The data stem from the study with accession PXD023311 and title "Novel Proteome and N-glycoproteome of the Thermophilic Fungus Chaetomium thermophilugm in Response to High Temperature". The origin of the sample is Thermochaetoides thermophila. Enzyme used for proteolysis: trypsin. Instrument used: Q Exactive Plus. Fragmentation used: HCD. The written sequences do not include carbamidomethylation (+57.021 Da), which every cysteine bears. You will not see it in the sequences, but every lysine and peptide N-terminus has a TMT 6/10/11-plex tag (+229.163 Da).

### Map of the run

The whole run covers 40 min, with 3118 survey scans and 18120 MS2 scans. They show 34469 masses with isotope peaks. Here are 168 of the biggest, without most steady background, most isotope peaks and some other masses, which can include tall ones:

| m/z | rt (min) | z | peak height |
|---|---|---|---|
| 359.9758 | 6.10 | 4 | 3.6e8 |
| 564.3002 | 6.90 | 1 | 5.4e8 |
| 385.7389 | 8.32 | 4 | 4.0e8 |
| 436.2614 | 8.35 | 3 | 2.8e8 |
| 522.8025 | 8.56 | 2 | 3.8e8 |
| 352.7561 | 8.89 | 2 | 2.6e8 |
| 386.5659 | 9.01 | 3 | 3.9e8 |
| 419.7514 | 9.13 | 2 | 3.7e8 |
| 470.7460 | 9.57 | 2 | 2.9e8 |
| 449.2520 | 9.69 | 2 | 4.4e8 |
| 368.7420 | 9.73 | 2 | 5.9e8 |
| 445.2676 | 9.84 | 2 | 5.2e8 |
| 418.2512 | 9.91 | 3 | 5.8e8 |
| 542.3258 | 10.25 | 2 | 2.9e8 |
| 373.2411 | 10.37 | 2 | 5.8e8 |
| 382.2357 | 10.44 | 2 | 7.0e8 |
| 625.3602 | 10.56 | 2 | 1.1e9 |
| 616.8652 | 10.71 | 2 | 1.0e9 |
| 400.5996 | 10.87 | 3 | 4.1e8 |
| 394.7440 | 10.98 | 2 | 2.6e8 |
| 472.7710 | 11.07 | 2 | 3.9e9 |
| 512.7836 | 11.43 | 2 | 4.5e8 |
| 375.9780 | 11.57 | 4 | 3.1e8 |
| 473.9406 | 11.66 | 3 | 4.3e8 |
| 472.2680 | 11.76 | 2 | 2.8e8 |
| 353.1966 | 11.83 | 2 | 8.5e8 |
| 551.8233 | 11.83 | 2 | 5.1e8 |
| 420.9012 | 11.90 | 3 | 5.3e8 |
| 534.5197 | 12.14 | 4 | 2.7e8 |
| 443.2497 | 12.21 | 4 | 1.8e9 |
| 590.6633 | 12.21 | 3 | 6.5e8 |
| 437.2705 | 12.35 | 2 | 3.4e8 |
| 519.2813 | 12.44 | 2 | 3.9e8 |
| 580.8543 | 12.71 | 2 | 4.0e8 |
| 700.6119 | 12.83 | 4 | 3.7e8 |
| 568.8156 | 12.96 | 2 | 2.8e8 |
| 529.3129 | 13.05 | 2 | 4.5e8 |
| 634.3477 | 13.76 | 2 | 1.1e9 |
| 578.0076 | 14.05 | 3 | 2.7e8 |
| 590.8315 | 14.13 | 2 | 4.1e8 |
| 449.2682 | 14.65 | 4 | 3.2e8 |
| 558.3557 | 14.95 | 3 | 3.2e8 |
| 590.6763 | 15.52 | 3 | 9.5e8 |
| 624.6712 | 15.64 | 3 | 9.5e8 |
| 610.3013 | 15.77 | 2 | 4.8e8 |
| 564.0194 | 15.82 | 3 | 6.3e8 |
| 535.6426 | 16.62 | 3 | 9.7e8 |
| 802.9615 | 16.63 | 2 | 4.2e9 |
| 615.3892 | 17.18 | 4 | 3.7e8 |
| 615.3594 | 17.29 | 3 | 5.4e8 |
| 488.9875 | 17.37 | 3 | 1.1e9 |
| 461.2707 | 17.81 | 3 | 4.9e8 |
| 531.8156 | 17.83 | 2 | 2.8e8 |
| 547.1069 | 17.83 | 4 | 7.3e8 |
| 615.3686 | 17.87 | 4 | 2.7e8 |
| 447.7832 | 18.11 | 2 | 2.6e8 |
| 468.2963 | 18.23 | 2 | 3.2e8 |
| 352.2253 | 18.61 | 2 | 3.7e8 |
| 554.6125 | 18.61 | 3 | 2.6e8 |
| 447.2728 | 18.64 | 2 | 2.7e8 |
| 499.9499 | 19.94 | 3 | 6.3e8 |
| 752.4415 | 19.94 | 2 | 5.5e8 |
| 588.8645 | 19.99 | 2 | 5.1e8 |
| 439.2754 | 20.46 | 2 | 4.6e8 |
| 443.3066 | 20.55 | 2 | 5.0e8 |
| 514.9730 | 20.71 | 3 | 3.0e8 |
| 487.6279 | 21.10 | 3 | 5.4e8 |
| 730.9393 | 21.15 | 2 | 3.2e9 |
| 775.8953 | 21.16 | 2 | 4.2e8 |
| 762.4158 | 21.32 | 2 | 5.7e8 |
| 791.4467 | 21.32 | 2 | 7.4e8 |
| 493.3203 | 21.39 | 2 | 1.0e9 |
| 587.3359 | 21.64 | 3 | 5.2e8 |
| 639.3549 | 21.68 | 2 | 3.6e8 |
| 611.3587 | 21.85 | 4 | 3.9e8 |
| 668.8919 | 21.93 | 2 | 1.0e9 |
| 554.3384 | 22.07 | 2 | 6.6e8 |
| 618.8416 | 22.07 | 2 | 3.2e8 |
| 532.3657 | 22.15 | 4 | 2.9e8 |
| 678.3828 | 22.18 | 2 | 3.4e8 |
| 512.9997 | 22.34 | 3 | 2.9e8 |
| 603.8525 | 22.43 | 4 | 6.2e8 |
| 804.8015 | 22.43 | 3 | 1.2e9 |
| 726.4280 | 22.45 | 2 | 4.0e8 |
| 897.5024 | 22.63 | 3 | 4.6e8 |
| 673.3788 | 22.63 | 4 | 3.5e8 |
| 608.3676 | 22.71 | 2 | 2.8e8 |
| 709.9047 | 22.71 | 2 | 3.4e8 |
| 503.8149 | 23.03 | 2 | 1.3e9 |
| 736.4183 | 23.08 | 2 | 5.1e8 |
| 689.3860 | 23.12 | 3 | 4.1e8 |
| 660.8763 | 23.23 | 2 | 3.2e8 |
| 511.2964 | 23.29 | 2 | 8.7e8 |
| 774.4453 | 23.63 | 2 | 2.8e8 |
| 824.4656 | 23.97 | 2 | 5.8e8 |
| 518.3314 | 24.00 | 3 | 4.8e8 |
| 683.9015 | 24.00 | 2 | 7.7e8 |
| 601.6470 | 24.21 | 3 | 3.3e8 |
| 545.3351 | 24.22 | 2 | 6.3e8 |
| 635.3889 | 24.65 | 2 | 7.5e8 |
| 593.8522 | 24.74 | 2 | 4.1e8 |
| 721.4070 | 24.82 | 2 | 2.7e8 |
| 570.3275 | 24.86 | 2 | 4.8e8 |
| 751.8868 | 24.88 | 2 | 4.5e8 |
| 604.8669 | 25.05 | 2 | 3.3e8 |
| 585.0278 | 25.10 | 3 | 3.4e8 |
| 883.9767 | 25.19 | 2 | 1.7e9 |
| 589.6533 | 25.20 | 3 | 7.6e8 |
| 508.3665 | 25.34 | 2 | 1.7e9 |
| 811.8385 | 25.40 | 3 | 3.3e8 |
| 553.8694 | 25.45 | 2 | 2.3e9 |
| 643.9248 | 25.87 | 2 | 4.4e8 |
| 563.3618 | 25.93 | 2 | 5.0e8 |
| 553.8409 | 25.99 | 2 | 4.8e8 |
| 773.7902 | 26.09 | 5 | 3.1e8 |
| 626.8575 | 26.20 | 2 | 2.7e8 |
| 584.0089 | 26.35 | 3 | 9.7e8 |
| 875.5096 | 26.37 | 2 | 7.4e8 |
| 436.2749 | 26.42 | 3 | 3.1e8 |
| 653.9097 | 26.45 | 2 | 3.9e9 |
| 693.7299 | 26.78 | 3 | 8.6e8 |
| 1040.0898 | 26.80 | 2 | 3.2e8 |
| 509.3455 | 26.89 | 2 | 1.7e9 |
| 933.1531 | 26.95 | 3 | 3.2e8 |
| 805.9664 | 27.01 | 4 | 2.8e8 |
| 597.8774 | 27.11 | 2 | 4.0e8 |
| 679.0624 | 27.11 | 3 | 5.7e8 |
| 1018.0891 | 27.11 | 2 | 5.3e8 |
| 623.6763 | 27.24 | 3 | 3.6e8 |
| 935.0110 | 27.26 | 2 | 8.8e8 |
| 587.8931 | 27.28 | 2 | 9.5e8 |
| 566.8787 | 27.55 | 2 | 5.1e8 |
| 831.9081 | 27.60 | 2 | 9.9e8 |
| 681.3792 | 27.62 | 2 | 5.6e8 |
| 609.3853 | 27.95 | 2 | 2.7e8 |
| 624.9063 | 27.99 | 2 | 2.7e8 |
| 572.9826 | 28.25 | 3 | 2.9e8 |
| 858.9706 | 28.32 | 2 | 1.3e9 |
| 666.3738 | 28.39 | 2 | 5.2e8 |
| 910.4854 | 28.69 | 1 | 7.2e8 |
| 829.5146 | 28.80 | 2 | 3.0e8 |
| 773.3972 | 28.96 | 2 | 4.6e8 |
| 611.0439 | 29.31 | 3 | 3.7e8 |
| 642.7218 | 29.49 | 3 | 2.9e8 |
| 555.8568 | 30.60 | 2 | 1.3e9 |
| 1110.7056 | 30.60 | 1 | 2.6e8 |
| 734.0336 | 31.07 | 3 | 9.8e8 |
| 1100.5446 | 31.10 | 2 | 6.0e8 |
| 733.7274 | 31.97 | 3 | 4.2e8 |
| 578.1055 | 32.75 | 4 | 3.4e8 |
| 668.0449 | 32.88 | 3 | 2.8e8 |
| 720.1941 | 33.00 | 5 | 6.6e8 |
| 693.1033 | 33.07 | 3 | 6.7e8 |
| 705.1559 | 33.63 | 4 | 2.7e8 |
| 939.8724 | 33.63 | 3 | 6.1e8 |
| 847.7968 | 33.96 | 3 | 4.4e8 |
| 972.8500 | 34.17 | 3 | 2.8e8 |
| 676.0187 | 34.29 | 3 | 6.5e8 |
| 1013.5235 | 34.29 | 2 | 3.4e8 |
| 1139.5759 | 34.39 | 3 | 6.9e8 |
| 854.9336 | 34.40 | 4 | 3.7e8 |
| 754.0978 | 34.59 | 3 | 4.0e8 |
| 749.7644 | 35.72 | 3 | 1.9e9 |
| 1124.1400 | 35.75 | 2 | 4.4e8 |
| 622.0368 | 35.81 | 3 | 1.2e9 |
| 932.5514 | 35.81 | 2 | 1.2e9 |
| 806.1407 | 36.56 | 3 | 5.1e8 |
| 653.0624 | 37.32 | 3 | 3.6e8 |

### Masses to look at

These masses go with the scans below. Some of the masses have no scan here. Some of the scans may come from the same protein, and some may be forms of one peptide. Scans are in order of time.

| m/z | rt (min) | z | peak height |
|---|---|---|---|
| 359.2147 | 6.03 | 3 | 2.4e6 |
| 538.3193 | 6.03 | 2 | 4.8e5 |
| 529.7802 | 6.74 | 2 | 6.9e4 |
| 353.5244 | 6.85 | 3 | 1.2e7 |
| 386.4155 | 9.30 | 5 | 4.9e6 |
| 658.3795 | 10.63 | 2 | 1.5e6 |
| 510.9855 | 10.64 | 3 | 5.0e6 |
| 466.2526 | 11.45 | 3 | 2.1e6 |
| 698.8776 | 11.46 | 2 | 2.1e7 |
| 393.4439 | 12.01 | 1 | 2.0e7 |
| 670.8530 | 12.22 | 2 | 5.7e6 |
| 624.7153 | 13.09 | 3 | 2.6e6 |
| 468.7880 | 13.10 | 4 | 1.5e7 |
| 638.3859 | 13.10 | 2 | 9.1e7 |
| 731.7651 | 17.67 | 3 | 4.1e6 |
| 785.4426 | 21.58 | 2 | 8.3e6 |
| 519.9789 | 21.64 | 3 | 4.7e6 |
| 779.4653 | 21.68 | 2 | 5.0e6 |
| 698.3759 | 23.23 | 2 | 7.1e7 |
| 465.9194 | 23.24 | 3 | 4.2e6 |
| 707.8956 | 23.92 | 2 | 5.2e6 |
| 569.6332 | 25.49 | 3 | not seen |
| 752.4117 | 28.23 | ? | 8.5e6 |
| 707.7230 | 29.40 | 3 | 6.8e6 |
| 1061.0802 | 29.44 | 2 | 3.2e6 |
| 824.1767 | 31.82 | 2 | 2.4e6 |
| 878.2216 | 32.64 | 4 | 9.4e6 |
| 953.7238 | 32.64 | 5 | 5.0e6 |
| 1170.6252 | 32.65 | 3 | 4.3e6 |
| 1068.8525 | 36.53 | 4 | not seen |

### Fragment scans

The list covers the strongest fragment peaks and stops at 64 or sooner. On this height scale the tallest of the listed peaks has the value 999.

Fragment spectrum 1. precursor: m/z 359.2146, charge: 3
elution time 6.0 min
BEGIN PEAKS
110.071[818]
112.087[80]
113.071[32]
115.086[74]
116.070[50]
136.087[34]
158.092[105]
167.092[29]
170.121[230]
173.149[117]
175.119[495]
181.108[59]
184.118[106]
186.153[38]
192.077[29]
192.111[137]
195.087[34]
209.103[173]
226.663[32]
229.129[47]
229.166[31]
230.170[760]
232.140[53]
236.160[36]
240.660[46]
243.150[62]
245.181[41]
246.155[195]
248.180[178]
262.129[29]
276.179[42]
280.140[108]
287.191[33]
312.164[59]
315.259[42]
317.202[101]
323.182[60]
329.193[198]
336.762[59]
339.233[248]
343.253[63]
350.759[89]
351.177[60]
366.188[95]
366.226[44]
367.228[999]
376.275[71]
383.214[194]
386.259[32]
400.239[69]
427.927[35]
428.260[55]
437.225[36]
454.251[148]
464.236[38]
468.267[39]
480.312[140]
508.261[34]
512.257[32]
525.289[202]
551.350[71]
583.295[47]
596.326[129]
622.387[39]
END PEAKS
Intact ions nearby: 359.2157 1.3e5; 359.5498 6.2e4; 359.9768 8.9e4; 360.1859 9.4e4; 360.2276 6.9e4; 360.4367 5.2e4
Peptide: HIAAAHAR (very strong)
From: chitinase (CTHT_0017780, G0S2M6, Chaetomium thermophilum)
Ion assignments:
* 175.119 = y1 +R
* 246.155 = y2 +A
* 383.214 = y3 +H
* 192.111 = y3^2+
* 454.251 = y4 +A
* 525.289 = y5 +A
* 596.326 = y6 +A
* 367.228 = b1 +H
* 184.118 = b1^2+
* 480.312 = b2 +I
* 240.660 = b2^2+
* 551.350 = b3 +A
* 276.179 = b3^2+
* 622.387 = b4 +A
* 158.092 = y1-17
* 229.129 = y2-17
* 366.188 = y3-17
* 437.225 = y4-17
* 508.261 = y5-17
* 339.233 = a1
* 181.108 = int. AH-28
* 209.103 = int. AH
* 280.140 = int. AAH
* 351.177 = int. AAAH
* 110.071 = Imm-H
* 112.087 = Imm-R-17
* 230.170 = cleaved tag

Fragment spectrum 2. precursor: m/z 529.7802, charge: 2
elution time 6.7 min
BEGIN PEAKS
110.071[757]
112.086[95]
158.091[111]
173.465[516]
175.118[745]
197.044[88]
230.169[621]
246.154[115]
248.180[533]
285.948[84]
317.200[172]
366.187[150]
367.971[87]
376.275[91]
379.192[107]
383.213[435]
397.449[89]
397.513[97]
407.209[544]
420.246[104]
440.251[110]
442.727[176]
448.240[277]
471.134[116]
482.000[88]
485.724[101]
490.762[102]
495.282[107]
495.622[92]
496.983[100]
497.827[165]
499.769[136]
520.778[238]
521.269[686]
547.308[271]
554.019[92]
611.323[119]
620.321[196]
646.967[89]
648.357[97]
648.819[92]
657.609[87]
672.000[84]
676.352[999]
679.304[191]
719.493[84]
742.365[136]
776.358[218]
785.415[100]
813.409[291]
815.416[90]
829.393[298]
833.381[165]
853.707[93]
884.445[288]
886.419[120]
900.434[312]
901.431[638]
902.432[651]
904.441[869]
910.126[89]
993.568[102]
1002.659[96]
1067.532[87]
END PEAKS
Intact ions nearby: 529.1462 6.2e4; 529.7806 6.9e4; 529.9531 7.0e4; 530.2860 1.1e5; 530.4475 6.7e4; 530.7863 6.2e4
Peptide: SMVEHAR (strong)
From: Proteasome alpha-type subunits domain-containing protein (CTHT_0029600, G0S8E5, Chaetomium thermophilum)
Ion assignments:
* 175.118 = y1 +R
* 246.154 = y2 +A
* 383.213 = y3 +H
* 611.323 = y5 +VE
* 742.365 = y6 +M
* 317.200 = b1 +S
* 448.240 = b2 +M
* 547.308 = b3 +V
* 676.352 = b4 +E
* 813.409 = b5 +H
* 407.209 = b5^2+
* 884.445 = b6 +A
* 442.727 = b6^2+
* 158.091 = y1-17
* 366.187 = y3-17
* 420.246 = a2
* 648.357 = a4
* 785.415 = a5
* 520.778 = parent-18^2+
* 521.269 = parent-17^2+
* 110.071 = Imm-H
* 112.086 = Imm-R-17
* 230.169 = cleaved tag

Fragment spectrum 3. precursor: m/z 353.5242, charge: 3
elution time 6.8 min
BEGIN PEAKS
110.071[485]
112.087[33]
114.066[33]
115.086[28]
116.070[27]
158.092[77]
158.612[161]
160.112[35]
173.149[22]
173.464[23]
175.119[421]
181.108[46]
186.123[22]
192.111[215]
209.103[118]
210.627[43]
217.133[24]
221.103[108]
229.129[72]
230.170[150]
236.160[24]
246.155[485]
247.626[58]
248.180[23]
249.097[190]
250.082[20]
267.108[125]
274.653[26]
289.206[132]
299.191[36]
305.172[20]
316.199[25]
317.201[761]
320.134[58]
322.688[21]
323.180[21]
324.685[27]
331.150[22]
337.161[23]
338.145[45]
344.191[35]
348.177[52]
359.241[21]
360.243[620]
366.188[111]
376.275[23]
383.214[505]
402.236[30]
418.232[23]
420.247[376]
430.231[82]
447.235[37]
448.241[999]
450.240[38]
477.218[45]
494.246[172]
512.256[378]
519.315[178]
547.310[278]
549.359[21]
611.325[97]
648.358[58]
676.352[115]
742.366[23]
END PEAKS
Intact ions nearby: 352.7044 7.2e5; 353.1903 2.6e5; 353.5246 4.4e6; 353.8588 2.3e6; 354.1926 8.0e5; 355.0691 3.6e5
Same neutral mass as scan 2, in a different charge state and at about the same time. Recurring here: that scan's b2, b3, b4, y1, y2, y3, y5 and y6.
Peptide: SMVEHAR (very strong)
From: Proteasome alpha-type subunits domain-containing protein (CTHT_0029600, G0S8E5, Chaetomium thermophilum)
Ion assignments:
* 175.119 = y1 +R
* 246.155 = y2 +A
* 383.214 = y3 +H
* 192.111 = y3^2+
* 512.256 = y4 +E
* 611.325 = y5 +V
* 742.366 = y6 +M
* 317.201 = b1 +S
* 448.241 = b2 +M
* 547.310 = b3 +V
* 676.352 = b4 +E
* 158.092 = y1-17
* 229.129 = y2-17
* 366.188 = y3-17
* 494.246 = y4-18
* 247.626 = y4-18^2+
* 430.231 = b2-18
* 289.206 = a1
* 420.247 = a2
* 519.315 = a3
* 648.358 = a4
* 181.108 = int. HA-28
* 209.103 = int. HA
* 249.097 = int. EH-18
* 267.108 = int. EH
* 320.134 = int. EHA-18
* 338.145 = int. EHA
* 110.071 = Imm-H
* 112.087 = Imm-R-17
* 230.170 = cleaved tag

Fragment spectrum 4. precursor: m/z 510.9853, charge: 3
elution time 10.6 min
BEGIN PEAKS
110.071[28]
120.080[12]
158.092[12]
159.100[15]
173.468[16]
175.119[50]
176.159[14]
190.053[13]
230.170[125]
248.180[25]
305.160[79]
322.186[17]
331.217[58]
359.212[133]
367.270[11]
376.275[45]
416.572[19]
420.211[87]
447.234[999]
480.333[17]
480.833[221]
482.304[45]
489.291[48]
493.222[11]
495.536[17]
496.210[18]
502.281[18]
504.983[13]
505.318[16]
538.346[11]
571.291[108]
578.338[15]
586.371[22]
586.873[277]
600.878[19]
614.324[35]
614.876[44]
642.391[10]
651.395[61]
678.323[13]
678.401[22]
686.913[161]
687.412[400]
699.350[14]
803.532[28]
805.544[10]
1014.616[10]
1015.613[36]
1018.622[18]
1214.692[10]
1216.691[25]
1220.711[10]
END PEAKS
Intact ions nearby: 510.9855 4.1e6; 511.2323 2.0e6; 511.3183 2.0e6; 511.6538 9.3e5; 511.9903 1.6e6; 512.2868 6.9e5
Peptide: EPDGAVKK (very strong)
From: T-complex protein 1 subunit theta-like protein (CTHT_0026160, G0S6B5, Chaetomium thermophilum)
Ion assignments:
* 376.275 = y1 +K
* 367.270 = y2^2+ +K
* 480.833 = y5^2+ +GAV
* 538.346 = y6^2+ +D
* 586.873 = y7^2+ +P
* 359.212 = b1 +E
* 571.291 = b3 +PD
* 699.350 = b5 +GA
* 578.338 = b7^2+ +VK
* 331.217 = a1
* 504.983 = parent-18^3+
* 230.170 = cleaved tag
* 505.318 = parent-18^3+ isotope

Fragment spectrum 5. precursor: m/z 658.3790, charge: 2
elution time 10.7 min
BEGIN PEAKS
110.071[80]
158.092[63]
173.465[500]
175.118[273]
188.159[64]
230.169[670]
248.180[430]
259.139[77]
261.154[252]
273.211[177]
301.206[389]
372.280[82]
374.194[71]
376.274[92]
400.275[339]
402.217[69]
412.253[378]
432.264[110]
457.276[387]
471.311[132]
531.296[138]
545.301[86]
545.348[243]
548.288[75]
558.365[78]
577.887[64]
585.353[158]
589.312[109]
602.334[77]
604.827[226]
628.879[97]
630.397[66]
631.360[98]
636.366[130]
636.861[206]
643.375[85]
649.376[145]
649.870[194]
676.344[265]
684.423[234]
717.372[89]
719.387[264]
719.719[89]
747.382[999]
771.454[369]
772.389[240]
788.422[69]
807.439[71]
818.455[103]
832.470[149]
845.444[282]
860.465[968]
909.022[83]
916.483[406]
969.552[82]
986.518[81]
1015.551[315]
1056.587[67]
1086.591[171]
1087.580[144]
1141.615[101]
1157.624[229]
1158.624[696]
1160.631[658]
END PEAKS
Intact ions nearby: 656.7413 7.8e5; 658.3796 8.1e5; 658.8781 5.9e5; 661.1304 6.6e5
Peptide: AVAGGVSPTATR (very strong)
From: magnesium chelatase (CTHT_0066000, G0SGE2, Chaetomium thermophilum)
Ion assignments:
* 175.118 = y1 +R
* 545.301 = y5
* 788.422 = y8 +GVS
* 845.444 = y9 +G
* 916.483 = y10 +A
* 1015.551 = y11 +V
* 301.206 = b1 +A
* 400.275 = b2 +V
* 471.311 = b3 +A
* 585.353 = b5 +GG
* 684.423 = b6 +V
* 771.454 = b7 +S
* 969.552 = b9 +PT
* 158.092 = y1-17
* 259.139 = y2-17
* 273.211 = a1
* 372.280 = a2
* 649.376 = parent-18^2+
* 649.870 = parent-17^2+
* 230.169 = cleaved tag

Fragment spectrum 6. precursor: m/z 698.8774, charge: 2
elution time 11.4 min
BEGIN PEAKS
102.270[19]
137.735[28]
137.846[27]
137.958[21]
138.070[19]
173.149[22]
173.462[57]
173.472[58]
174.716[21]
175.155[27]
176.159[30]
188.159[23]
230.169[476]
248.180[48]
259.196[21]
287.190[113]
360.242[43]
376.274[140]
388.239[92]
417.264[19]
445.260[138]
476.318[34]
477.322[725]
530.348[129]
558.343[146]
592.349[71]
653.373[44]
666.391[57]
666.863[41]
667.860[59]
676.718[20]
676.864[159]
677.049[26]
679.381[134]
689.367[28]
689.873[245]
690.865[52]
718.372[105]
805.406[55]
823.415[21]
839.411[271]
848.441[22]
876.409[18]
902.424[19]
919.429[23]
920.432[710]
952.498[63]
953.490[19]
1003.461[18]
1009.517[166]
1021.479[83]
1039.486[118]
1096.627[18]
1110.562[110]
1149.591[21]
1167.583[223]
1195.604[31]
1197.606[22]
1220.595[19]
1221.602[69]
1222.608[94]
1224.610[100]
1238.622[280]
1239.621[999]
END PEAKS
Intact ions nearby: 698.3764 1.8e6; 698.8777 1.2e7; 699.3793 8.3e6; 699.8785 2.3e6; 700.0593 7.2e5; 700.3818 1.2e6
Peptide: GTGICSDTK (very strong)
From: alpha-amylase (CTHT_0020660, G0S3D9, Chaetomium thermophilum)
Ion assignments:
* 376.274 = y1 +K
* 477.322 = y2 +T
* 592.349 = y3 +D
* 679.381 = y4 +S
* 839.411 = y5 +C
* 952.498 = y6 +I
* 1009.517 = y7 +G
* 1110.562 = y8 +T
* 287.190 = b1 +G
* 388.239 = b2 +T
* 445.260 = b3 +G
* 558.343 = b4 +I
* 718.372 = b5 +C
* 805.406 = b6 +S
* 920.432 = b7 +D
* 1021.479 = b8 +T
* 902.424 = b7-18
* 1003.461 = b8-18
* 259.196 = a1
* 360.242 = a2
* 417.264 = a3
* 530.348 = a4
* 689.873 = parent-18^2+
* 230.169 = cleaved tag

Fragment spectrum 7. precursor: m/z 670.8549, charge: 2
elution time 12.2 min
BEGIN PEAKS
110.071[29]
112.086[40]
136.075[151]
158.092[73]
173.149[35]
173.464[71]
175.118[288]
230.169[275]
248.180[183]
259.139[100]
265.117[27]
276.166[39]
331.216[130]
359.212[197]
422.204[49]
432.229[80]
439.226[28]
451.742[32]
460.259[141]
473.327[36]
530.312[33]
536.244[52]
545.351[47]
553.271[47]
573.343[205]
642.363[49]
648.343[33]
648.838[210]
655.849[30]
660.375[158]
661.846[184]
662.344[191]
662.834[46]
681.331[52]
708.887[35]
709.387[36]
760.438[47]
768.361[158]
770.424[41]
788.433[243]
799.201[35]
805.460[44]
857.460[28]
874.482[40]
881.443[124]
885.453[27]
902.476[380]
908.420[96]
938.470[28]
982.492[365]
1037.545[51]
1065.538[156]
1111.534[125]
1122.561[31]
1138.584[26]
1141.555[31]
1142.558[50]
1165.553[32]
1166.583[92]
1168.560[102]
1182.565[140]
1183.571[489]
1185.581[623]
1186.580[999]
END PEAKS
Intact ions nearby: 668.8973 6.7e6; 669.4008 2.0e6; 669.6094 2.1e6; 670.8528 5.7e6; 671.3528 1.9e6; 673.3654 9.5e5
Peptide: ETLSQNYTR (very strong)
From: Nucleolar protein 16 (CTHT_0029200, G0S832, Chaetomium thermophilum)
Ion assignments:
* 175.118 = y1 +R
* 276.166 = y2 +T
* 439.226 = y3 +Y
* 553.271 = y4 +N
* 681.331 = y5 +Q
* 768.361 = y6 +S
* 881.443 = y7 +L
* 982.492 = y8 +T
* 359.212 = b1 +E
* 460.259 = b2 +T
* 573.343 = b3 +L
* 660.375 = b4 +S
* 788.433 = b5 +Q
* 902.476 = b6 +N
* 1065.538 = b7 +Y
* 1166.583 = b8 +T
* 158.092 = y1-17
* 259.139 = y2-17
* 422.204 = y3-17
* 536.244 = y4-17
* 642.363 = b4-18
* 770.424 = b5-18
* 885.453 = b6-17
* 331.216 = a1
* 545.351 = a3
* 760.438 = a5
* 874.482 = a6
* 1037.545 = a7
* 1138.584 = a8
* 661.846 = parent-18^2+
* 662.344 = parent-17^2+
* 265.117 = int. YT
* 112.086 = Imm-R-17
* 136.075 = Imm-Y
* 230.169 = cleaved tag

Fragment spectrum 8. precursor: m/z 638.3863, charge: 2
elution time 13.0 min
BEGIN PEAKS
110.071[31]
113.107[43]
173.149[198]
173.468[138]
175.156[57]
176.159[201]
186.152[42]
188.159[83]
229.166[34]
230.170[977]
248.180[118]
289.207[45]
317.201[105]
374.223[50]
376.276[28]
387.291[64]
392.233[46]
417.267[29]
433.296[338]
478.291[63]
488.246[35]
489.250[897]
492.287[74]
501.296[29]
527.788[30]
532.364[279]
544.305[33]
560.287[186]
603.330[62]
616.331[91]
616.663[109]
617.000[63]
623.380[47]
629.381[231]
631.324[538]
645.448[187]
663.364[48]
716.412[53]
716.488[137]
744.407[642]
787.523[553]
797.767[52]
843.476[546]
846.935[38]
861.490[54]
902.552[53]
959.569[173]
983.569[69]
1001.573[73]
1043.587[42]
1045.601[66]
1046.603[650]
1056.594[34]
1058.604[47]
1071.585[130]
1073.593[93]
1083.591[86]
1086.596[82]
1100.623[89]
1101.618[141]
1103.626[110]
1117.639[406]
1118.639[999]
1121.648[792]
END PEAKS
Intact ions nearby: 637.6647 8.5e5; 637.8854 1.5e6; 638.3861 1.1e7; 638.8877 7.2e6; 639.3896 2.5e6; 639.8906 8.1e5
Peptide: SGDQGLIK (moderate)
From: Nucleolar protein 16 (CTHT_0029200, G0S832, Chaetomium thermophilum), if the peptide is right
Ion assignments:
* 376.276 = y1 +K
* 787.523 = y5
* 902.552 = y6 +D
* 959.569 = y7 +G
* 317.201 = b1 +S
* 374.223 = b2 +G
* 489.250 = b3 +D
* 289.207 = a1
* 629.381 = parent-18^2+
* 230.170 = cleaved tag

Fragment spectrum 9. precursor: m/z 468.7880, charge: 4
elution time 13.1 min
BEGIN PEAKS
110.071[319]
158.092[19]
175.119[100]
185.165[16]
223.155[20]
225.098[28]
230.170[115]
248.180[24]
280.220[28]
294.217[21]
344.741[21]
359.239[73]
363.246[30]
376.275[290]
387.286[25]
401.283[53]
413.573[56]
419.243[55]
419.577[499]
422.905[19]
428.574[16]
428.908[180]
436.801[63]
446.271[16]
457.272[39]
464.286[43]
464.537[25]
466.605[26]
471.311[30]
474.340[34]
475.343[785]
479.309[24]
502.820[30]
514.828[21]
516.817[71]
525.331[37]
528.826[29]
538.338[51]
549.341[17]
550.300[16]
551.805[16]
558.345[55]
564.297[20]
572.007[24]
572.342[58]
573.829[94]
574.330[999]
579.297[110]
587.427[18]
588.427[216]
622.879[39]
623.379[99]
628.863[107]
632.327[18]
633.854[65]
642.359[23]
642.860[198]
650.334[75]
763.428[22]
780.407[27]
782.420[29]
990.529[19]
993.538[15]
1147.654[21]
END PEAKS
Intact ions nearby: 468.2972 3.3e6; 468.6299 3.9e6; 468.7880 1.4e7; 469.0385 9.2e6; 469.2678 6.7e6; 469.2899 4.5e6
Peptide: KTIACDHIVK (very strong)
From: NCT transcriptional regulatory complex subunit B (CTHT_0012330, G0S148, Chaetomium thermophilum)
Ion assignments:
* 376.275 = y1 +K
* 475.343 = y2 +V
* 588.427 = y3 +I
* 363.246 = y4^2+ +H
* 587.427 = b1 +K
* 294.217 = b1^2+
* 344.741 = b2^2+ +T
* 401.283 = b3^2+ +I
* 436.801 = b4^2+ +A
* 516.817 = b5^2+ +C
* 1147.654 = b6 +D
* 574.330 = b6^2+
* 642.860 = b7^2+ +H
* 428.908 = b7^3+
* 466.605 = b8^3+ +I
* 633.854 = b7-18^2+
* 464.286 = parent-18^4+
* 110.071 = Imm-H
* 230.170 = cleaved tag
* 464.537 = parent-18^4+ isotope

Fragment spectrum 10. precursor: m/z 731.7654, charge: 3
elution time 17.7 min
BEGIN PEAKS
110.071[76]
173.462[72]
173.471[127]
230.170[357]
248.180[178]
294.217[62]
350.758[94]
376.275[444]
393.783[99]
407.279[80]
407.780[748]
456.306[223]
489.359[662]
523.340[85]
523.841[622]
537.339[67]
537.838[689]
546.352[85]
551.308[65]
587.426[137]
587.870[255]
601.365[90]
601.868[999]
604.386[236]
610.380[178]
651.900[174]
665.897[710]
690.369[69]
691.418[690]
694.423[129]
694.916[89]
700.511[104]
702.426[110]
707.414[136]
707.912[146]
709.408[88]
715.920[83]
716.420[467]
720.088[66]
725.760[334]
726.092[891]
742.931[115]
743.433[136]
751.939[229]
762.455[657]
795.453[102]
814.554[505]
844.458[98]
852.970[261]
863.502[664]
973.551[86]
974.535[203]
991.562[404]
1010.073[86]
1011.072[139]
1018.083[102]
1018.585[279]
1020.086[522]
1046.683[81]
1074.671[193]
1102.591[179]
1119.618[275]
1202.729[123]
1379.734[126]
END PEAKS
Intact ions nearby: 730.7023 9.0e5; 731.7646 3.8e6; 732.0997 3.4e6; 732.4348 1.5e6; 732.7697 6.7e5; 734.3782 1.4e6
Peptide: KLNPYQQTASDIK (very strong)
From: Nucleolar protein 16 (CTHT_0029200, G0S832, Chaetomium thermophilum)
Ion assignments:
* 376.275 = y1 +K
* 489.359 = y2 +I
* 604.386 = y3 +D
* 691.418 = y4 +S
* 762.455 = y5 +A
* 863.502 = y6 +T
* 991.562 = y7 +Q
* 1119.618 = y8 +Q
* 1379.734 = y10 +PY
* 690.369 = y10^2+
* 587.426 = b1 +K
* 294.217 = b1^2+
* 700.511 = b2 +L
* 350.758 = b2^2+
* 814.554 = b3 +N
* 407.780 = b3^2+
* 456.306 = b4^2+ +P
* 1074.671 = b5 +Y
* 537.838 = b5^2+
* 1202.729 = b6 +Q
* 601.868 = b6^2+
* 665.897 = b7^2+ +Q
* 716.420 = b8^2+ +T
* 751.939 = b9^2+ +A
* 795.453 = b10^2+ +S
* 852.970 = b11^2+ +D
* 973.551 = y7-18
* 974.535 = y7-17
* 1102.591 = y8-17
* 551.308 = y8-18^2+
* 707.414 = b8-18^2+
* 707.912 = b8-17^2+
* 742.931 = b9-18^2+
* 844.458 = b11-17^2+
* 725.760 = parent-18^3+
* 726.092 = parent-17^3+
* 230.170 = cleaved tag
* 743.433 = b9-18^2+ isotope

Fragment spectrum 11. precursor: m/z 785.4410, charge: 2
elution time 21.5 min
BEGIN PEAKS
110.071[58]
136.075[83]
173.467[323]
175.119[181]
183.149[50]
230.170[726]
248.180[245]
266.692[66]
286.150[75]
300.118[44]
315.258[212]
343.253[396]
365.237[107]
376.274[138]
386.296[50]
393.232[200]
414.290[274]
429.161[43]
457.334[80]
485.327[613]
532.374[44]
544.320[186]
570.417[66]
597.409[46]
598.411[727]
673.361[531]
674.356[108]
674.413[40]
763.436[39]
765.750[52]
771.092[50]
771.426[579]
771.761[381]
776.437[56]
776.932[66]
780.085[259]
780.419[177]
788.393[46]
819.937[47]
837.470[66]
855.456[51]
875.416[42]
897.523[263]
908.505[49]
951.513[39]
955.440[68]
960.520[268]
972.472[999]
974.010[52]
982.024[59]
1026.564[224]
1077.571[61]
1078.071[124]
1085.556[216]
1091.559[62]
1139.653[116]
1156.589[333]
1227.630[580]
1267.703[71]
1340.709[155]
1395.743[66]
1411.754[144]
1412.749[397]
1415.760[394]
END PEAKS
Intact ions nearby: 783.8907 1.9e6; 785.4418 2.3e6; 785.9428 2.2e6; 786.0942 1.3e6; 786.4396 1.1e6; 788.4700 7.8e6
Peptide: LAALPSDELQQR (very strong)
From: GID complex catalytic subunit 2 (CTHT_0073600, G0SHW4, Chaetomium thermophilum)
Ion assignments:
* 175.119 = y1 +R
* 544.320 = y4 +LQQ
* 673.361 = y5 +E
* 788.393 = y6 +D
* 875.416 = y7 +S
* 972.472 = y8 +P
* 1085.556 = y9 +L
* 1156.589 = y10 +A
* 1227.630 = y11 +A
* 343.253 = b1 +L
* 414.290 = b2 +A
* 485.327 = b3 +A
* 598.411 = b4 +L
* 897.523 = b7 +PSD
* 1026.564 = b8 +E
* 1139.653 = b9 +L
* 1267.703 = b10 +Q
* 286.150 = y2-17
* 955.440 = y8-17
* 315.258 = a1
* 386.296 = a2
* 457.334 = a3
* 570.417 = a4
* 776.437 = parent-18^2+
* 776.932 = parent-17^2+
* 300.118 = int. PSD
* 429.161 = int. PSDE
* 230.170 = cleaved tag

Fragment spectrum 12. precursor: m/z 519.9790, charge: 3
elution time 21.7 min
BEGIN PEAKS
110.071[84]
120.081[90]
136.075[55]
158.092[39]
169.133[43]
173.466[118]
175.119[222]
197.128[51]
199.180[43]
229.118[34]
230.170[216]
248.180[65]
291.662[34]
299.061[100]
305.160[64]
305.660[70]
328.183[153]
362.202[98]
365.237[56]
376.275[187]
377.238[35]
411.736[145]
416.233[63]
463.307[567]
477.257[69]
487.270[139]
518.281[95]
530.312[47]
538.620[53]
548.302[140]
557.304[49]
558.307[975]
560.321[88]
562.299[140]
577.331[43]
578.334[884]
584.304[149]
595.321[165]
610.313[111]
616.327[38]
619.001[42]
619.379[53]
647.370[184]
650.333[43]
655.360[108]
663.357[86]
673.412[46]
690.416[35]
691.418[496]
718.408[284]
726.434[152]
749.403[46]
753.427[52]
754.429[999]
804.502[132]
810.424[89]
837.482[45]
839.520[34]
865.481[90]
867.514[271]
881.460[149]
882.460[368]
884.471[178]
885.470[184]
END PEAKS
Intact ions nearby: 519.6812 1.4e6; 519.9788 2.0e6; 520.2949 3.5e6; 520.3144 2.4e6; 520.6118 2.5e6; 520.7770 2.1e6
Peptide: ADAAPVILDSK (very strong)
From: FAD dependent oxidoreductase domain-containing protein (CTHT_0012350, G0S150, Chaetomium thermophilum)
Ion assignments:
* 376.275 = y1 +K
* 463.307 = y2 +S
* 578.334 = y3 +D
* 691.418 = y4 +L
* 804.502 = y5 +I
* 416.233 = b2 +AD
* 487.270 = b3 +A
* 558.307 = b4 +A
* 655.360 = b5 +P
* 754.429 = b6 +V
* 867.514 = b7 +I
* 560.321 = y3-18
* 673.412 = y4-18
* 530.312 = a4
* 726.434 = a6
* 839.520 = a7
* 169.133 = int. PV-28
* 197.128 = int. PV
* 229.118 = int. LD
* 230.170 = cleaved tag

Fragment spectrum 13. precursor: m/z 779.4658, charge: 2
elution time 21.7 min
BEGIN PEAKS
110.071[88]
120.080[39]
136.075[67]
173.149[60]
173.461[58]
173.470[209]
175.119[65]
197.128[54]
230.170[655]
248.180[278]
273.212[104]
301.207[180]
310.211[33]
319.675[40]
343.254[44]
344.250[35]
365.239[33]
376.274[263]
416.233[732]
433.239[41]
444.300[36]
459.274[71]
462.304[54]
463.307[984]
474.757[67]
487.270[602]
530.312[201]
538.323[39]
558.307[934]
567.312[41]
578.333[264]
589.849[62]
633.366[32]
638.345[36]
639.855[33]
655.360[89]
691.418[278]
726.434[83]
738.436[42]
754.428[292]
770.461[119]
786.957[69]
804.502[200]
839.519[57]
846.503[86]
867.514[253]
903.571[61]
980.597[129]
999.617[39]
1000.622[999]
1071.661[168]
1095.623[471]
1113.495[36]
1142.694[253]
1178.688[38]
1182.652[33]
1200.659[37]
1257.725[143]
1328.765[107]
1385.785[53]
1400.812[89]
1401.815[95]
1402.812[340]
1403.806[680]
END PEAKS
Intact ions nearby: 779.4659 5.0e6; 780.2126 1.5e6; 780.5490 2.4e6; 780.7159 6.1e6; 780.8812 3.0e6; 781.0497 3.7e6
Same neutral mass as scan 12, at another charge and at about the same time. The peaks in common include that scan's b5, b6, b7, y1, y2, y3, y4 and y5.
Peptide: ADAAPVILDSK (very strong)
From: FAD dependent oxidoreductase domain-containing protein (CTHT_0012350, G0S150, Chaetomium thermophilum)
Ion assignments:
* 376.274 = y1 +K
* 463.307 = y2 +S
* 578.333 = y3 +D
* 691.418 = y4 +L
* 804.502 = y5 +I
* 903.571 = y6 +V
* 1000.622 = y7 +P
* 1071.661 = y8 +A
* 1142.694 = y9 +A
* 1257.725 = y10 +D
* 301.207 = b1 +A
* 416.233 = b2 +D
* 487.270 = b3 +A
* 558.307 = b4 +A
* 655.360 = b5 +P
* 754.428 = b6 +V
* 867.514 = b7 +I
* 980.597 = b8 +L
* 1095.623 = b9 +D
* 1182.652 = b10 +S
* 273.212 = a1
* 459.274 = a3
* 530.312 = a4
* 726.434 = a6
* 839.519 = a7
* 770.461 = parent-18^2+
* 197.128 = int. PV
* 310.211 = int. PVI
* 538.323 = int. PVILD
* 230.170 = cleaved tag

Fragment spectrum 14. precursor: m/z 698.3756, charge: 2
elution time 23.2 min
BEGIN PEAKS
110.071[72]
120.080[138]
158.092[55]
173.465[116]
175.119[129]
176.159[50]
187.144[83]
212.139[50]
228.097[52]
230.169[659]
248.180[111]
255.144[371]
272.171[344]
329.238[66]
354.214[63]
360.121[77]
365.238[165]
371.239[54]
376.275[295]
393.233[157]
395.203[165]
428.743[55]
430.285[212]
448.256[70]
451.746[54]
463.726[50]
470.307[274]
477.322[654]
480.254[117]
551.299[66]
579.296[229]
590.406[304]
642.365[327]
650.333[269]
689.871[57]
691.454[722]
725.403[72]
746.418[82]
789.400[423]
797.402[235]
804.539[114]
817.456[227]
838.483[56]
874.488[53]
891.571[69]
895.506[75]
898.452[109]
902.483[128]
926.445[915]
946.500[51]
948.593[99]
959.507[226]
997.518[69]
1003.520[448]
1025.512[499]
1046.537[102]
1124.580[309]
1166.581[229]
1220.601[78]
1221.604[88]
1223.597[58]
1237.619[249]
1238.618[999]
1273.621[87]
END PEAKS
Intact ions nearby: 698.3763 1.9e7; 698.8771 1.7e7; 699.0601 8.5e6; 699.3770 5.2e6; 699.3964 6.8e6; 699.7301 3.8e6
Peptide: YGEAFEVVPR (very strong)
From: T-complex protein 1 subunit theta-like protein (CTHT_0026160, G0S6B5, Chaetomium thermophilum)
Ion assignments:
* 175.119 = y1 +R
* 272.171 = y2 +P
* 371.239 = y3 +V
* 470.307 = y4 +V
* 746.418 = y6 +FE
* 817.456 = y7 +A
* 946.500 = y8 +E
* 1003.520 = y9 +G
* 393.233 = b1 +Y
* 579.296 = b3 +GE
* 650.333 = b4 +A
* 797.402 = b5 +F
* 926.445 = b6 +E
* 1025.512 = b7 +V
* 1124.580 = b8 +V
* 158.092 = y1-17
* 255.144 = y2-17
* 354.214 = y3-17
* 365.238 = a1
* 551.299 = a3
* 898.452 = a6
* 997.518 = a7
* 120.080 = Imm-F
* 230.169 = cleaved tag
Further peaks fit a co-eluting peptide: VTPDM[Oxidation]LGSTGSITITK, charge 3, m/z 699.06; its peaks: y1 376.275, b2 430.285, y2 477.322, y3 590.406, b4 642.365, y4 691.454, b5 789.400, y5 804.539, y6 891.571, b6 902.483, y7 948.593, b7 959.507, b8 1046.537

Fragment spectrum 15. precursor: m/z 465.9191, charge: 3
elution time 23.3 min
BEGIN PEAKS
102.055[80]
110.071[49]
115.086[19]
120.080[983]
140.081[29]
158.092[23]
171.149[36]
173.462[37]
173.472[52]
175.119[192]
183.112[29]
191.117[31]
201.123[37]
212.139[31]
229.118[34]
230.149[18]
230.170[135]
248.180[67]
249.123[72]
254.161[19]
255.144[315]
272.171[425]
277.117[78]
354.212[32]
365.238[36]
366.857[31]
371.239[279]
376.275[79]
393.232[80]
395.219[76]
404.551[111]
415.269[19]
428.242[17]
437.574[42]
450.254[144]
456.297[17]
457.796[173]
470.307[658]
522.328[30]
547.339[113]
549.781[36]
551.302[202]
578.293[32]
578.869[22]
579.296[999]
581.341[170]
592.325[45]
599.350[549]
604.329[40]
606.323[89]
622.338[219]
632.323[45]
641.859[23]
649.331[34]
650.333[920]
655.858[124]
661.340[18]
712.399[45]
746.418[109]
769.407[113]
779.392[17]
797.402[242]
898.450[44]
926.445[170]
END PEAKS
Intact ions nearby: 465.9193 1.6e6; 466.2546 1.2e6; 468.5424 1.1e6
Same neutral mass as scan 14, in a different charge state and at about the same time. Shared peaks include scan 14's b4, b5, b6, y1, y2, y3, y4 and y6.
Peptide: YGEAFEVVPR (very strong)
From: T-complex protein 1 subunit theta-like protein (CTHT_0026160, G0S6B5, Chaetomium thermophilum)
Ion assignments:
* 175.119 = y1 +R
* 272.171 = y2 +P
* 371.239 = y3 +V
* 470.307 = y4 +V
* 599.350 = y5 +E
* 746.418 = y6 +F
* 393.232 = b1 +Y
* 450.254 = b2 +G
* 579.296 = b3 +E
* 650.333 = b4 +A
* 797.402 = b5 +F
* 926.445 = b6 +E
* 158.092 = y1-17
* 254.161 = y2-18
* 255.144 = y2-17
* 354.212 = y3-17
* 581.341 = y5-18
* 632.323 = b4-18
* 779.392 = b5-18
* 365.238 = a1
* 551.302 = a3
* 622.338 = a4
* 769.407 = a5
* 898.450 = a6
* 201.123 = int. EV-28
* 229.118 = int. EV
* 249.123 = int. FE-28
* 277.117 = int. FE
* 102.055 = Imm-E
* 120.080 = Imm-F
* 230.170 = cleaved tag

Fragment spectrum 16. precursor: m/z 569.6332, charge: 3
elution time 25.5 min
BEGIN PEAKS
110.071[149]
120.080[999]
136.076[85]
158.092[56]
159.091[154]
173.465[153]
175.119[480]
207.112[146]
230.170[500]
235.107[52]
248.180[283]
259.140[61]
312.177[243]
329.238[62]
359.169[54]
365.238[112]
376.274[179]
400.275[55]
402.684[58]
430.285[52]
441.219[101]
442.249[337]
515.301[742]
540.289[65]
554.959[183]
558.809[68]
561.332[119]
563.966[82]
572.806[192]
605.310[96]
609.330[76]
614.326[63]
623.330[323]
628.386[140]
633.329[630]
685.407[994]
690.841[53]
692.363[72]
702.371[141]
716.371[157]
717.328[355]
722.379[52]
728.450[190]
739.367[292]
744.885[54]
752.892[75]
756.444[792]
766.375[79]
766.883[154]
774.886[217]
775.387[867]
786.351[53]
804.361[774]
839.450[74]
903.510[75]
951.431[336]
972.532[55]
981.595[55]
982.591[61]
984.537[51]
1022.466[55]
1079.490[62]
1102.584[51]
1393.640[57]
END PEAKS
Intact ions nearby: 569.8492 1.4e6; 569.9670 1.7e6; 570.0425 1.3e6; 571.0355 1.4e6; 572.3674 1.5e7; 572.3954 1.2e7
Peptide: VADLGAFSFEEHR (strong)
From: FAD dependent oxidoreductase domain-containing protein (CTHT_0012350, G0S150, Chaetomium thermophilum)
Ion assignments:
* 175.119 = y1 +R
* 312.177 = y2 +H
* 441.219 = y3 +E
* 717.328 = y5 +FE
* 359.169 = y5^2+
* 804.361 = y6 +S
* 402.684 = y6^2+
* 951.431 = y7 +F
* 1022.466 = y8 +A
* 1079.490 = y9 +G
* 329.238 = b1 +V
* 400.275 = b2 +A
* 515.301 = b3 +D
* 628.386 = b4 +L
* 685.407 = b5 +G
* 756.444 = b6 +A
* 903.510 = b7 +F
* 766.883 = b12^2+
* 158.092 = y1-17
* 786.351 = y6-18
* 972.532 = b8-18
* 728.450 = a6
* 207.112 = int. FS-28
* 235.107 = int. FS
* 110.071 = Imm-H
* 120.080 = Imm-F
* 230.170 = cleaved tag

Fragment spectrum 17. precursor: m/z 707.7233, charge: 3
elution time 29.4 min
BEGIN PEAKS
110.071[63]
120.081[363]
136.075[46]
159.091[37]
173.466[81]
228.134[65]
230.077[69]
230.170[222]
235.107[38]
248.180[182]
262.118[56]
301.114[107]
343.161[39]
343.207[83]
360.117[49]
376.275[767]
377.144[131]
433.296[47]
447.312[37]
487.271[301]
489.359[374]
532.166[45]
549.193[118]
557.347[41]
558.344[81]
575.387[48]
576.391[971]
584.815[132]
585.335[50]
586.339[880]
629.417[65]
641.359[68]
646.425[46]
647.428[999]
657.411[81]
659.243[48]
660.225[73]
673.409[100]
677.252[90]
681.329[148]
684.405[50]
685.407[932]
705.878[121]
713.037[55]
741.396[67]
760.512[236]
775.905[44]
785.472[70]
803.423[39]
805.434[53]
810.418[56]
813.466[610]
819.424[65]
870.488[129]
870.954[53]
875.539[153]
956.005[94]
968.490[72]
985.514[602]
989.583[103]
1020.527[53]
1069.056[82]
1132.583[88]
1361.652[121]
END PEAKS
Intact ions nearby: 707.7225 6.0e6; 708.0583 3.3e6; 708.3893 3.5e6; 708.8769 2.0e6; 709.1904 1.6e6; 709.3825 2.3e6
Peptide: GAEVVQGDFNDLASLK (very strong)
From: NmrA-like domain-containing protein (CTHT_0019960, G0S375, Chaetomium thermophilum)
Ion assignments:
* 376.275 = y1 +K
* 489.359 = y2 +L
* 576.391 = y3 +S
* 647.428 = y4 +A
* 760.512 = y5 +L
* 875.539 = y6 +D
* 989.583 = y7 +N
* 487.271 = b3 +GAE
* 586.339 = b4 +V
* 685.407 = b5 +V
* 813.466 = b6 +Q
* 870.488 = b7 +G
* 985.514 = b8 +D
* 1132.583 = b9 +F
* 1361.652 = b11 +ND
* 629.417 = y4-18
* 968.490 = b8-17
* 558.344 = a4
* 657.411 = a5
* 785.472 = a6
* 228.134 = int. VQ
* 230.077 = int. ND
* 262.118 = int. FN
* 301.114 = int. QGD
* 343.161 = int. NDL
* 377.144 = int. DFN
* 120.081 = Imm-F
* 230.170 = cleaved tag

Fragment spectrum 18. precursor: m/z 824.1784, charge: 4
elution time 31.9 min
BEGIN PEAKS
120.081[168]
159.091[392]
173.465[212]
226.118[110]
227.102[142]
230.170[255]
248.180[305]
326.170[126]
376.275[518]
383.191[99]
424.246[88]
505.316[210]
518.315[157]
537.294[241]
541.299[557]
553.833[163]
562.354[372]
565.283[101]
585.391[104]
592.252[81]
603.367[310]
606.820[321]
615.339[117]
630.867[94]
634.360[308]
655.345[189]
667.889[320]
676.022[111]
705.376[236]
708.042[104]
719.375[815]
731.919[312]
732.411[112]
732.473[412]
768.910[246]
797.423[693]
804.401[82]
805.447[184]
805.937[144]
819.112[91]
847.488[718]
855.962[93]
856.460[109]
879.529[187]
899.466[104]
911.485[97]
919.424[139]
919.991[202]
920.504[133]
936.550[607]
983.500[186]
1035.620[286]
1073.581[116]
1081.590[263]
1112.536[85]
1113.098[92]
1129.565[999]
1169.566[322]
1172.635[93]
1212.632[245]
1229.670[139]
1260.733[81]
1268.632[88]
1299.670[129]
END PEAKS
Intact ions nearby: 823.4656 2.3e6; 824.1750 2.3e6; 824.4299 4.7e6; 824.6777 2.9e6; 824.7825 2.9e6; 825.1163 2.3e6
Peptide: KVAYDAVEQM[Oxidation]TQWVGEWYEEK selected as M+1 (very strong)
From: Serine-type peptidase-like protein (CTHT_0045610, G0S9E9, Chaetomium thermophilum)
Ion assignments:
* 376.275 = y1 +K
* 505.316 = y2 +E
* 634.360 = y3 +E
* 797.423 = y4 +Y
* 983.500 = y5 +W
* 1112.536 = y6 +E
* 1169.566 = y7 +G
* 1268.632 = y8 +V
* 1035.620 = b5
* 518.315 = b5^2+
* 553.833 = b6^2+ +A
* 603.367 = b7^2+ +V
* 667.889 = b8^2+ +E
* 731.919 = b9^2+ +Q
* 855.962 = b11^2+ +M[Oxidation]T
* 919.991 = b12^2+ +Q
* 159.091 = Imm-W
* 230.170 = cleaved tag
* 856.460 = b11^2+ isotope

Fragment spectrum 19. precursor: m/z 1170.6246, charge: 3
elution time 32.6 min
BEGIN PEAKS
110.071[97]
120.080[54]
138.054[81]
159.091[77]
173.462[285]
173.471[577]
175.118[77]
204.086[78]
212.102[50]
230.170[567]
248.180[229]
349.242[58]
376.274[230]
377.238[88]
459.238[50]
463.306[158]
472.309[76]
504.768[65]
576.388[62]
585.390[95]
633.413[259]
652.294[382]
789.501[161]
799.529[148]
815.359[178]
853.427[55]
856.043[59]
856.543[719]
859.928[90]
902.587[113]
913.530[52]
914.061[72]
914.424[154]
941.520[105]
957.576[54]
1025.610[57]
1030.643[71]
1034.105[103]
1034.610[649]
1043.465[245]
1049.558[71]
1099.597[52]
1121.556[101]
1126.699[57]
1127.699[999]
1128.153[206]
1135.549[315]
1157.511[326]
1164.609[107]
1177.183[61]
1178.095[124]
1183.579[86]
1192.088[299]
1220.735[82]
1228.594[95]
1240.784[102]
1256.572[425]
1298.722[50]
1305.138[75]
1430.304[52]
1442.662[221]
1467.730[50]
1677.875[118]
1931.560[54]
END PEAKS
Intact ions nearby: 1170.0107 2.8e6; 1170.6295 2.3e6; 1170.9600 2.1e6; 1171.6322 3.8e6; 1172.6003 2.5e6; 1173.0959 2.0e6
Peptide: FCDYVENVWPGSN[Deamidated]NKIPGALGVGLSK (moderate); FCDYVENVWPGSNN[Deamidated]KIPGALGVGLSK (very weak)
The doubt is over which residue is modified.
From: Serine-type peptidase-like protein (CTHT_0045610, G0S9E9, Chaetomium thermophilum)
Ion assignments under the best match:
* 376.274 = y1 +K
* 463.306 = y2 +S
* 576.388 = y3 +L
* 633.413 = y4 +G
* 789.501 = y6 +GV
* 902.587 = y7 +L
* 1030.643 = y9 +GA
* 1127.699 = y10 +P
* 1240.784 = y11 +I
* 799.529 = y12^2+ +K
* 856.543 = y13^2+ +N
* 914.061 = y14^2+ +N[Deamidated]
* 957.576 = y15^2+ +S
* 1034.610 = y17^2+ +PG
* 1177.183 = y19^2+ +VW
* 1298.722 = y21^2+ +EN
* 377.238 = b1 +F
* 652.294 = b3 +CD
* 815.359 = b4 +Y
* 914.424 = b5 +V
* 1043.465 = b6 +E
* 1157.511 = b7 +N
* 1256.572 = b8 +V
* 1442.662 = b9 +W
* 1135.549 = b15^2+
* 1192.088 = b16^2+ +I
* 1467.730 = b23^2+
* 1025.610 = y17-18^2+
* 1183.579 = b16-17^2+
* 349.242 = a1
* 1164.609 = parent-18^3+
* 472.309 = int. NK
* 585.390 = int. NKI
* 120.080 = Imm-F
* 159.091 = Imm-W
* 230.170 = cleaved tag

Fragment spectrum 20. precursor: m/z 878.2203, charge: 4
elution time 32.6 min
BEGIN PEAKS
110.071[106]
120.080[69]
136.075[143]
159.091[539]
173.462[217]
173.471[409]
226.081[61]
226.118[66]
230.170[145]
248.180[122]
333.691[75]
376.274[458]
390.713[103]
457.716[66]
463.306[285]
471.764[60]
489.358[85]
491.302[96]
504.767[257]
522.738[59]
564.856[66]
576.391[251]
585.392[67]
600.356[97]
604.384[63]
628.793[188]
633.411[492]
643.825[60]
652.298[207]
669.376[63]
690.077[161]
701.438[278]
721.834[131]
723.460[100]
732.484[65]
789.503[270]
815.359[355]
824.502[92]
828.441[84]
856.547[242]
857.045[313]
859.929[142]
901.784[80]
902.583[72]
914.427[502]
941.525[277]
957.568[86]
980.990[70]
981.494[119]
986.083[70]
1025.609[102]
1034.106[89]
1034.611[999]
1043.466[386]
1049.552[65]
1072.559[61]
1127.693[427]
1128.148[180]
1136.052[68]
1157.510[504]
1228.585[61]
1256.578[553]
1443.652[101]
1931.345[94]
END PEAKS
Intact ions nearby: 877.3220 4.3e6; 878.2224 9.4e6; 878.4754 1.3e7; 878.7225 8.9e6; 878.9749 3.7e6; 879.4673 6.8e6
Peptide: FCDYVENVWPGSN[Deamidated]NKIPGALGVGLSK (moderate); FCDYVENVWPGSNN[Deamidated]KIPGALGVGLSK (very weak)
The doubt is over which residue is modified.
From: Serine-type peptidase-like protein (CTHT_0045610, G0S9E9, Chaetomium thermophilum)
Ion assignments under the best match:
* 376.274 = y1 +K
* 463.306 = y2 +S
* 576.391 = y3 +L
* 633.411 = y4 +G
* 732.484 = y5 +V
* 789.503 = y6 +G
* 902.583 = y7 +L
* 1127.693 = y10 +PGA
* 856.547 = y13^2+ +NKI
* 957.568 = y15^2+ +SN[Deamidated]
* 986.083 = y16^2+ +G
* 1034.611 = y17^2+ +P
* 690.077 = y17^3+
* 652.298 = b3 +FCD
* 815.359 = b4 +Y
* 914.427 = b5 +V
* 1043.466 = b6 +E
* 1157.510 = b7 +N
* 1256.578 = b8 +V
* 1025.609 = y17-18^2+
* 1228.585 = a8
* 226.118 = int. PGA
* 585.392 = int. NKI
* 828.441 = int. PGSN[Deamidated]NK
* 120.080 = Imm-F
* 136.075 = Imm-Y
* 159.091 = Imm-W
* 230.170 = cleaved tag
* 857.045 = y13^2+ isotope

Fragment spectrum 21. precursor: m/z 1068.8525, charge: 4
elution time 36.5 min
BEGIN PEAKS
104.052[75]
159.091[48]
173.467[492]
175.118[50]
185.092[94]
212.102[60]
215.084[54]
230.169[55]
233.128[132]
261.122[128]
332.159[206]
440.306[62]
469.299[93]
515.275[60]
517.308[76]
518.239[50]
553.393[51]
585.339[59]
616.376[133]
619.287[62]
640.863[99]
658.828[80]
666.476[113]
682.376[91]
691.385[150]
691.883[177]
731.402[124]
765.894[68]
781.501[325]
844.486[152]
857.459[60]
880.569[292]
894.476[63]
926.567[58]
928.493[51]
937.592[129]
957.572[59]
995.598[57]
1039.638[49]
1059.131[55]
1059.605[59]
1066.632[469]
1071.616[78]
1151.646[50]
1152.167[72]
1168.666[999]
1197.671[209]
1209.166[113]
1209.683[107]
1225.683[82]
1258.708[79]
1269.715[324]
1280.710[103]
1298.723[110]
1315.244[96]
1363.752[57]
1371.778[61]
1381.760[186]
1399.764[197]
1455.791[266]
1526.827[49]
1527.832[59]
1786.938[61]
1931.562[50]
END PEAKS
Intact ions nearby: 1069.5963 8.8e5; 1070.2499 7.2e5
Peptide: QELEQATSEAITLLVDNAQHGLVKPDVVISQLQAR (strong)
From: Vps41 beta-propeller domain-containing protein (CTHT_0020120, G0S390, Chaetomium thermophilum)
Ion assignments:
* 175.118 = y1 +R
* 1225.683 = y11
* 926.567 = y15^2+
* 1059.131 = y17^2+ +QH
* 1151.646 = y19^2+ +NA
* 1209.166 = y20^2+ +D
* 1258.708 = y21^2+ +V
* 1315.244 = y22^2+ +L
* 1371.778 = y23^2+ +L
* 857.459 = b5
* 928.493 = b6 +A
* 995.598 = y9-18
* 230.169 = cleaved tag

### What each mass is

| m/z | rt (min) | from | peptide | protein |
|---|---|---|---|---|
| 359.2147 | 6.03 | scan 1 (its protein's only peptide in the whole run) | HIAAAHAR | chitinase (G0S2M6) (rests on one peptide) |
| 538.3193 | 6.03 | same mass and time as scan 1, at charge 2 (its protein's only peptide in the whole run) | HIAAAHAR | chitinase (G0S2M6) (rests on one peptide) |
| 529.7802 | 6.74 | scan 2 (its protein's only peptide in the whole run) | SMVEHAR | Proteasome alpha-type subunits domain-containing protein (G0S8E5) (rests on one peptide) |
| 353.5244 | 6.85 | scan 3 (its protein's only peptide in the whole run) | SMVEHAR | Proteasome alpha-type subunits domain-containing protein (G0S8E5) (rests on one peptide) |
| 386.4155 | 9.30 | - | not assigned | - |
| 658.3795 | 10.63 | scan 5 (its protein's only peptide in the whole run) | AVAGGVSPTATR | magnesium chelatase (G0SGE2) (rests on one peptide) |
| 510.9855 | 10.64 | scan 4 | EPDGAVKK | T-complex protein 1 subunit theta-like protein (G0S6B5) |
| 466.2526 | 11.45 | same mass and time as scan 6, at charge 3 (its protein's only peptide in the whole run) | GTGICSDTK | alpha-amylase (G0S3D9) (rests on one peptide) |
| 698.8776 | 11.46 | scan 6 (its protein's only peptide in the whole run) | GTGICSDTK | alpha-amylase (G0S3D9) (rests on one peptide) |
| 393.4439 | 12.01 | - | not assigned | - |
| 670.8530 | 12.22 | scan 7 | ETLSQNYTR | Nucleolar protein 16 (G0S832) |
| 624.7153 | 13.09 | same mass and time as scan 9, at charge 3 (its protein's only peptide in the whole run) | KTIACDHIVK | NCT transcriptional regulatory complex subunit B (G0S148) (rests on one peptide) |
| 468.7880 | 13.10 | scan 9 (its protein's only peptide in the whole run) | KTIACDHIVK | NCT transcriptional regulatory complex subunit B (G0S148) (rests on one peptide) |
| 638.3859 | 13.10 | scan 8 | SGDQGLIK (uncertain) | Nucleolar protein 16 (G0S832), if the peptide is right |
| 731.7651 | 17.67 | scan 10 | KLNPYQQTASDIK | Nucleolar protein 16 (G0S832) |
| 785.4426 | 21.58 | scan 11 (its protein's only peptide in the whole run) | LAALPSDELQQR | GID complex catalytic subunit 2 (G0SHW4) (rests on one peptide) |
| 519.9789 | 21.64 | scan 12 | ADAAPVILDSK | FAD dependent oxidoreductase domain-containing protein (G0S150) |
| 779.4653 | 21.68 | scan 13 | ADAAPVILDSK | FAD dependent oxidoreductase domain-containing protein (G0S150) |
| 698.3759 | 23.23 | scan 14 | YGEAFEVVPR | T-complex protein 1 subunit theta-like protein (G0S6B5) |
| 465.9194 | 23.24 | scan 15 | YGEAFEVVPR | T-complex protein 1 subunit theta-like protein (G0S6B5) |
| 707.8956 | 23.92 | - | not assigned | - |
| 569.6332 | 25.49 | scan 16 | VADLGAFSFEEHR | FAD dependent oxidoreductase domain-containing protein (G0S150) |
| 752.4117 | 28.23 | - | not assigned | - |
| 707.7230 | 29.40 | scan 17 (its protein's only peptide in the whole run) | GAEVVQGDFNDLASLK | NmrA-like domain-containing protein (G0S375) (rests on one peptide) |
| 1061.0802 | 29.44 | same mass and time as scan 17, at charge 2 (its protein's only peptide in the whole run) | GAEVVQGDFNDLASLK | NmrA-like domain-containing protein (G0S375) (rests on one peptide) |
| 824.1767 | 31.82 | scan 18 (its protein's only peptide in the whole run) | KVAYDAVEQM[Oxidation]TQWVGEWYEEK selected as M+1 | Serine-type peptidase-like protein (G0S9E9) (rests on one peptide) |
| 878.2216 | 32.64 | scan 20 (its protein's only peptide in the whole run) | FCDYVENVWPGSN[Deamidated]NKIPGALGVGLSK (site uncertain) | Serine-type peptidase-like protein (G0S9E9) (rests on one peptide) |
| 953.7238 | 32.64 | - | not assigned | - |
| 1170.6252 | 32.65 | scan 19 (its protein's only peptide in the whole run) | FCDYVENVWPGSN[Deamidated]NKIPGALGVGLSK (site uncertain) | Serine-type peptidase-like protein (G0S9E9) (rests on one peptide) |
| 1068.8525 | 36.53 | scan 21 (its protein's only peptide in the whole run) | QELEQATSEAITLLVDNAQHGLVKPDVVISQLQAR | Vps41 beta-propeller domain-containing protein (G0S390) (rests on one peptide) |

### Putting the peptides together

- Scans 4, 14 and 15: 2 peptides of T-complex protein 1 subunit theta-like protein (CTHT_0026160, G0S6B5, Chaetomium thermophilum). These scans cover residues 226-233 and 441-450 of its 547 residues.
- Scans 7 and 10: 2 peptides of Nucleolar protein 16 (CTHT_0029200, G0S832, Chaetomium thermophilum). These scans cover residues 43-51 and 214-226 of its 237 residues. Scan 8 may belong here too.
- Scans 12, 13 and 16: 2 peptides of FAD dependent oxidoreductase domain-containing protein (CTHT_0012350, G0S150, Chaetomium thermophilum). These scans cover residues 60-72 and 118-128 of its 421 residues.
- Scans 18, 19 and 20: 2 peptides of Serine-type peptidase-like protein (CTHT_0045610, G0S9E9, Chaetomium thermophilum). These scans cover residues 303-328 and 523-543 of its 551 residues.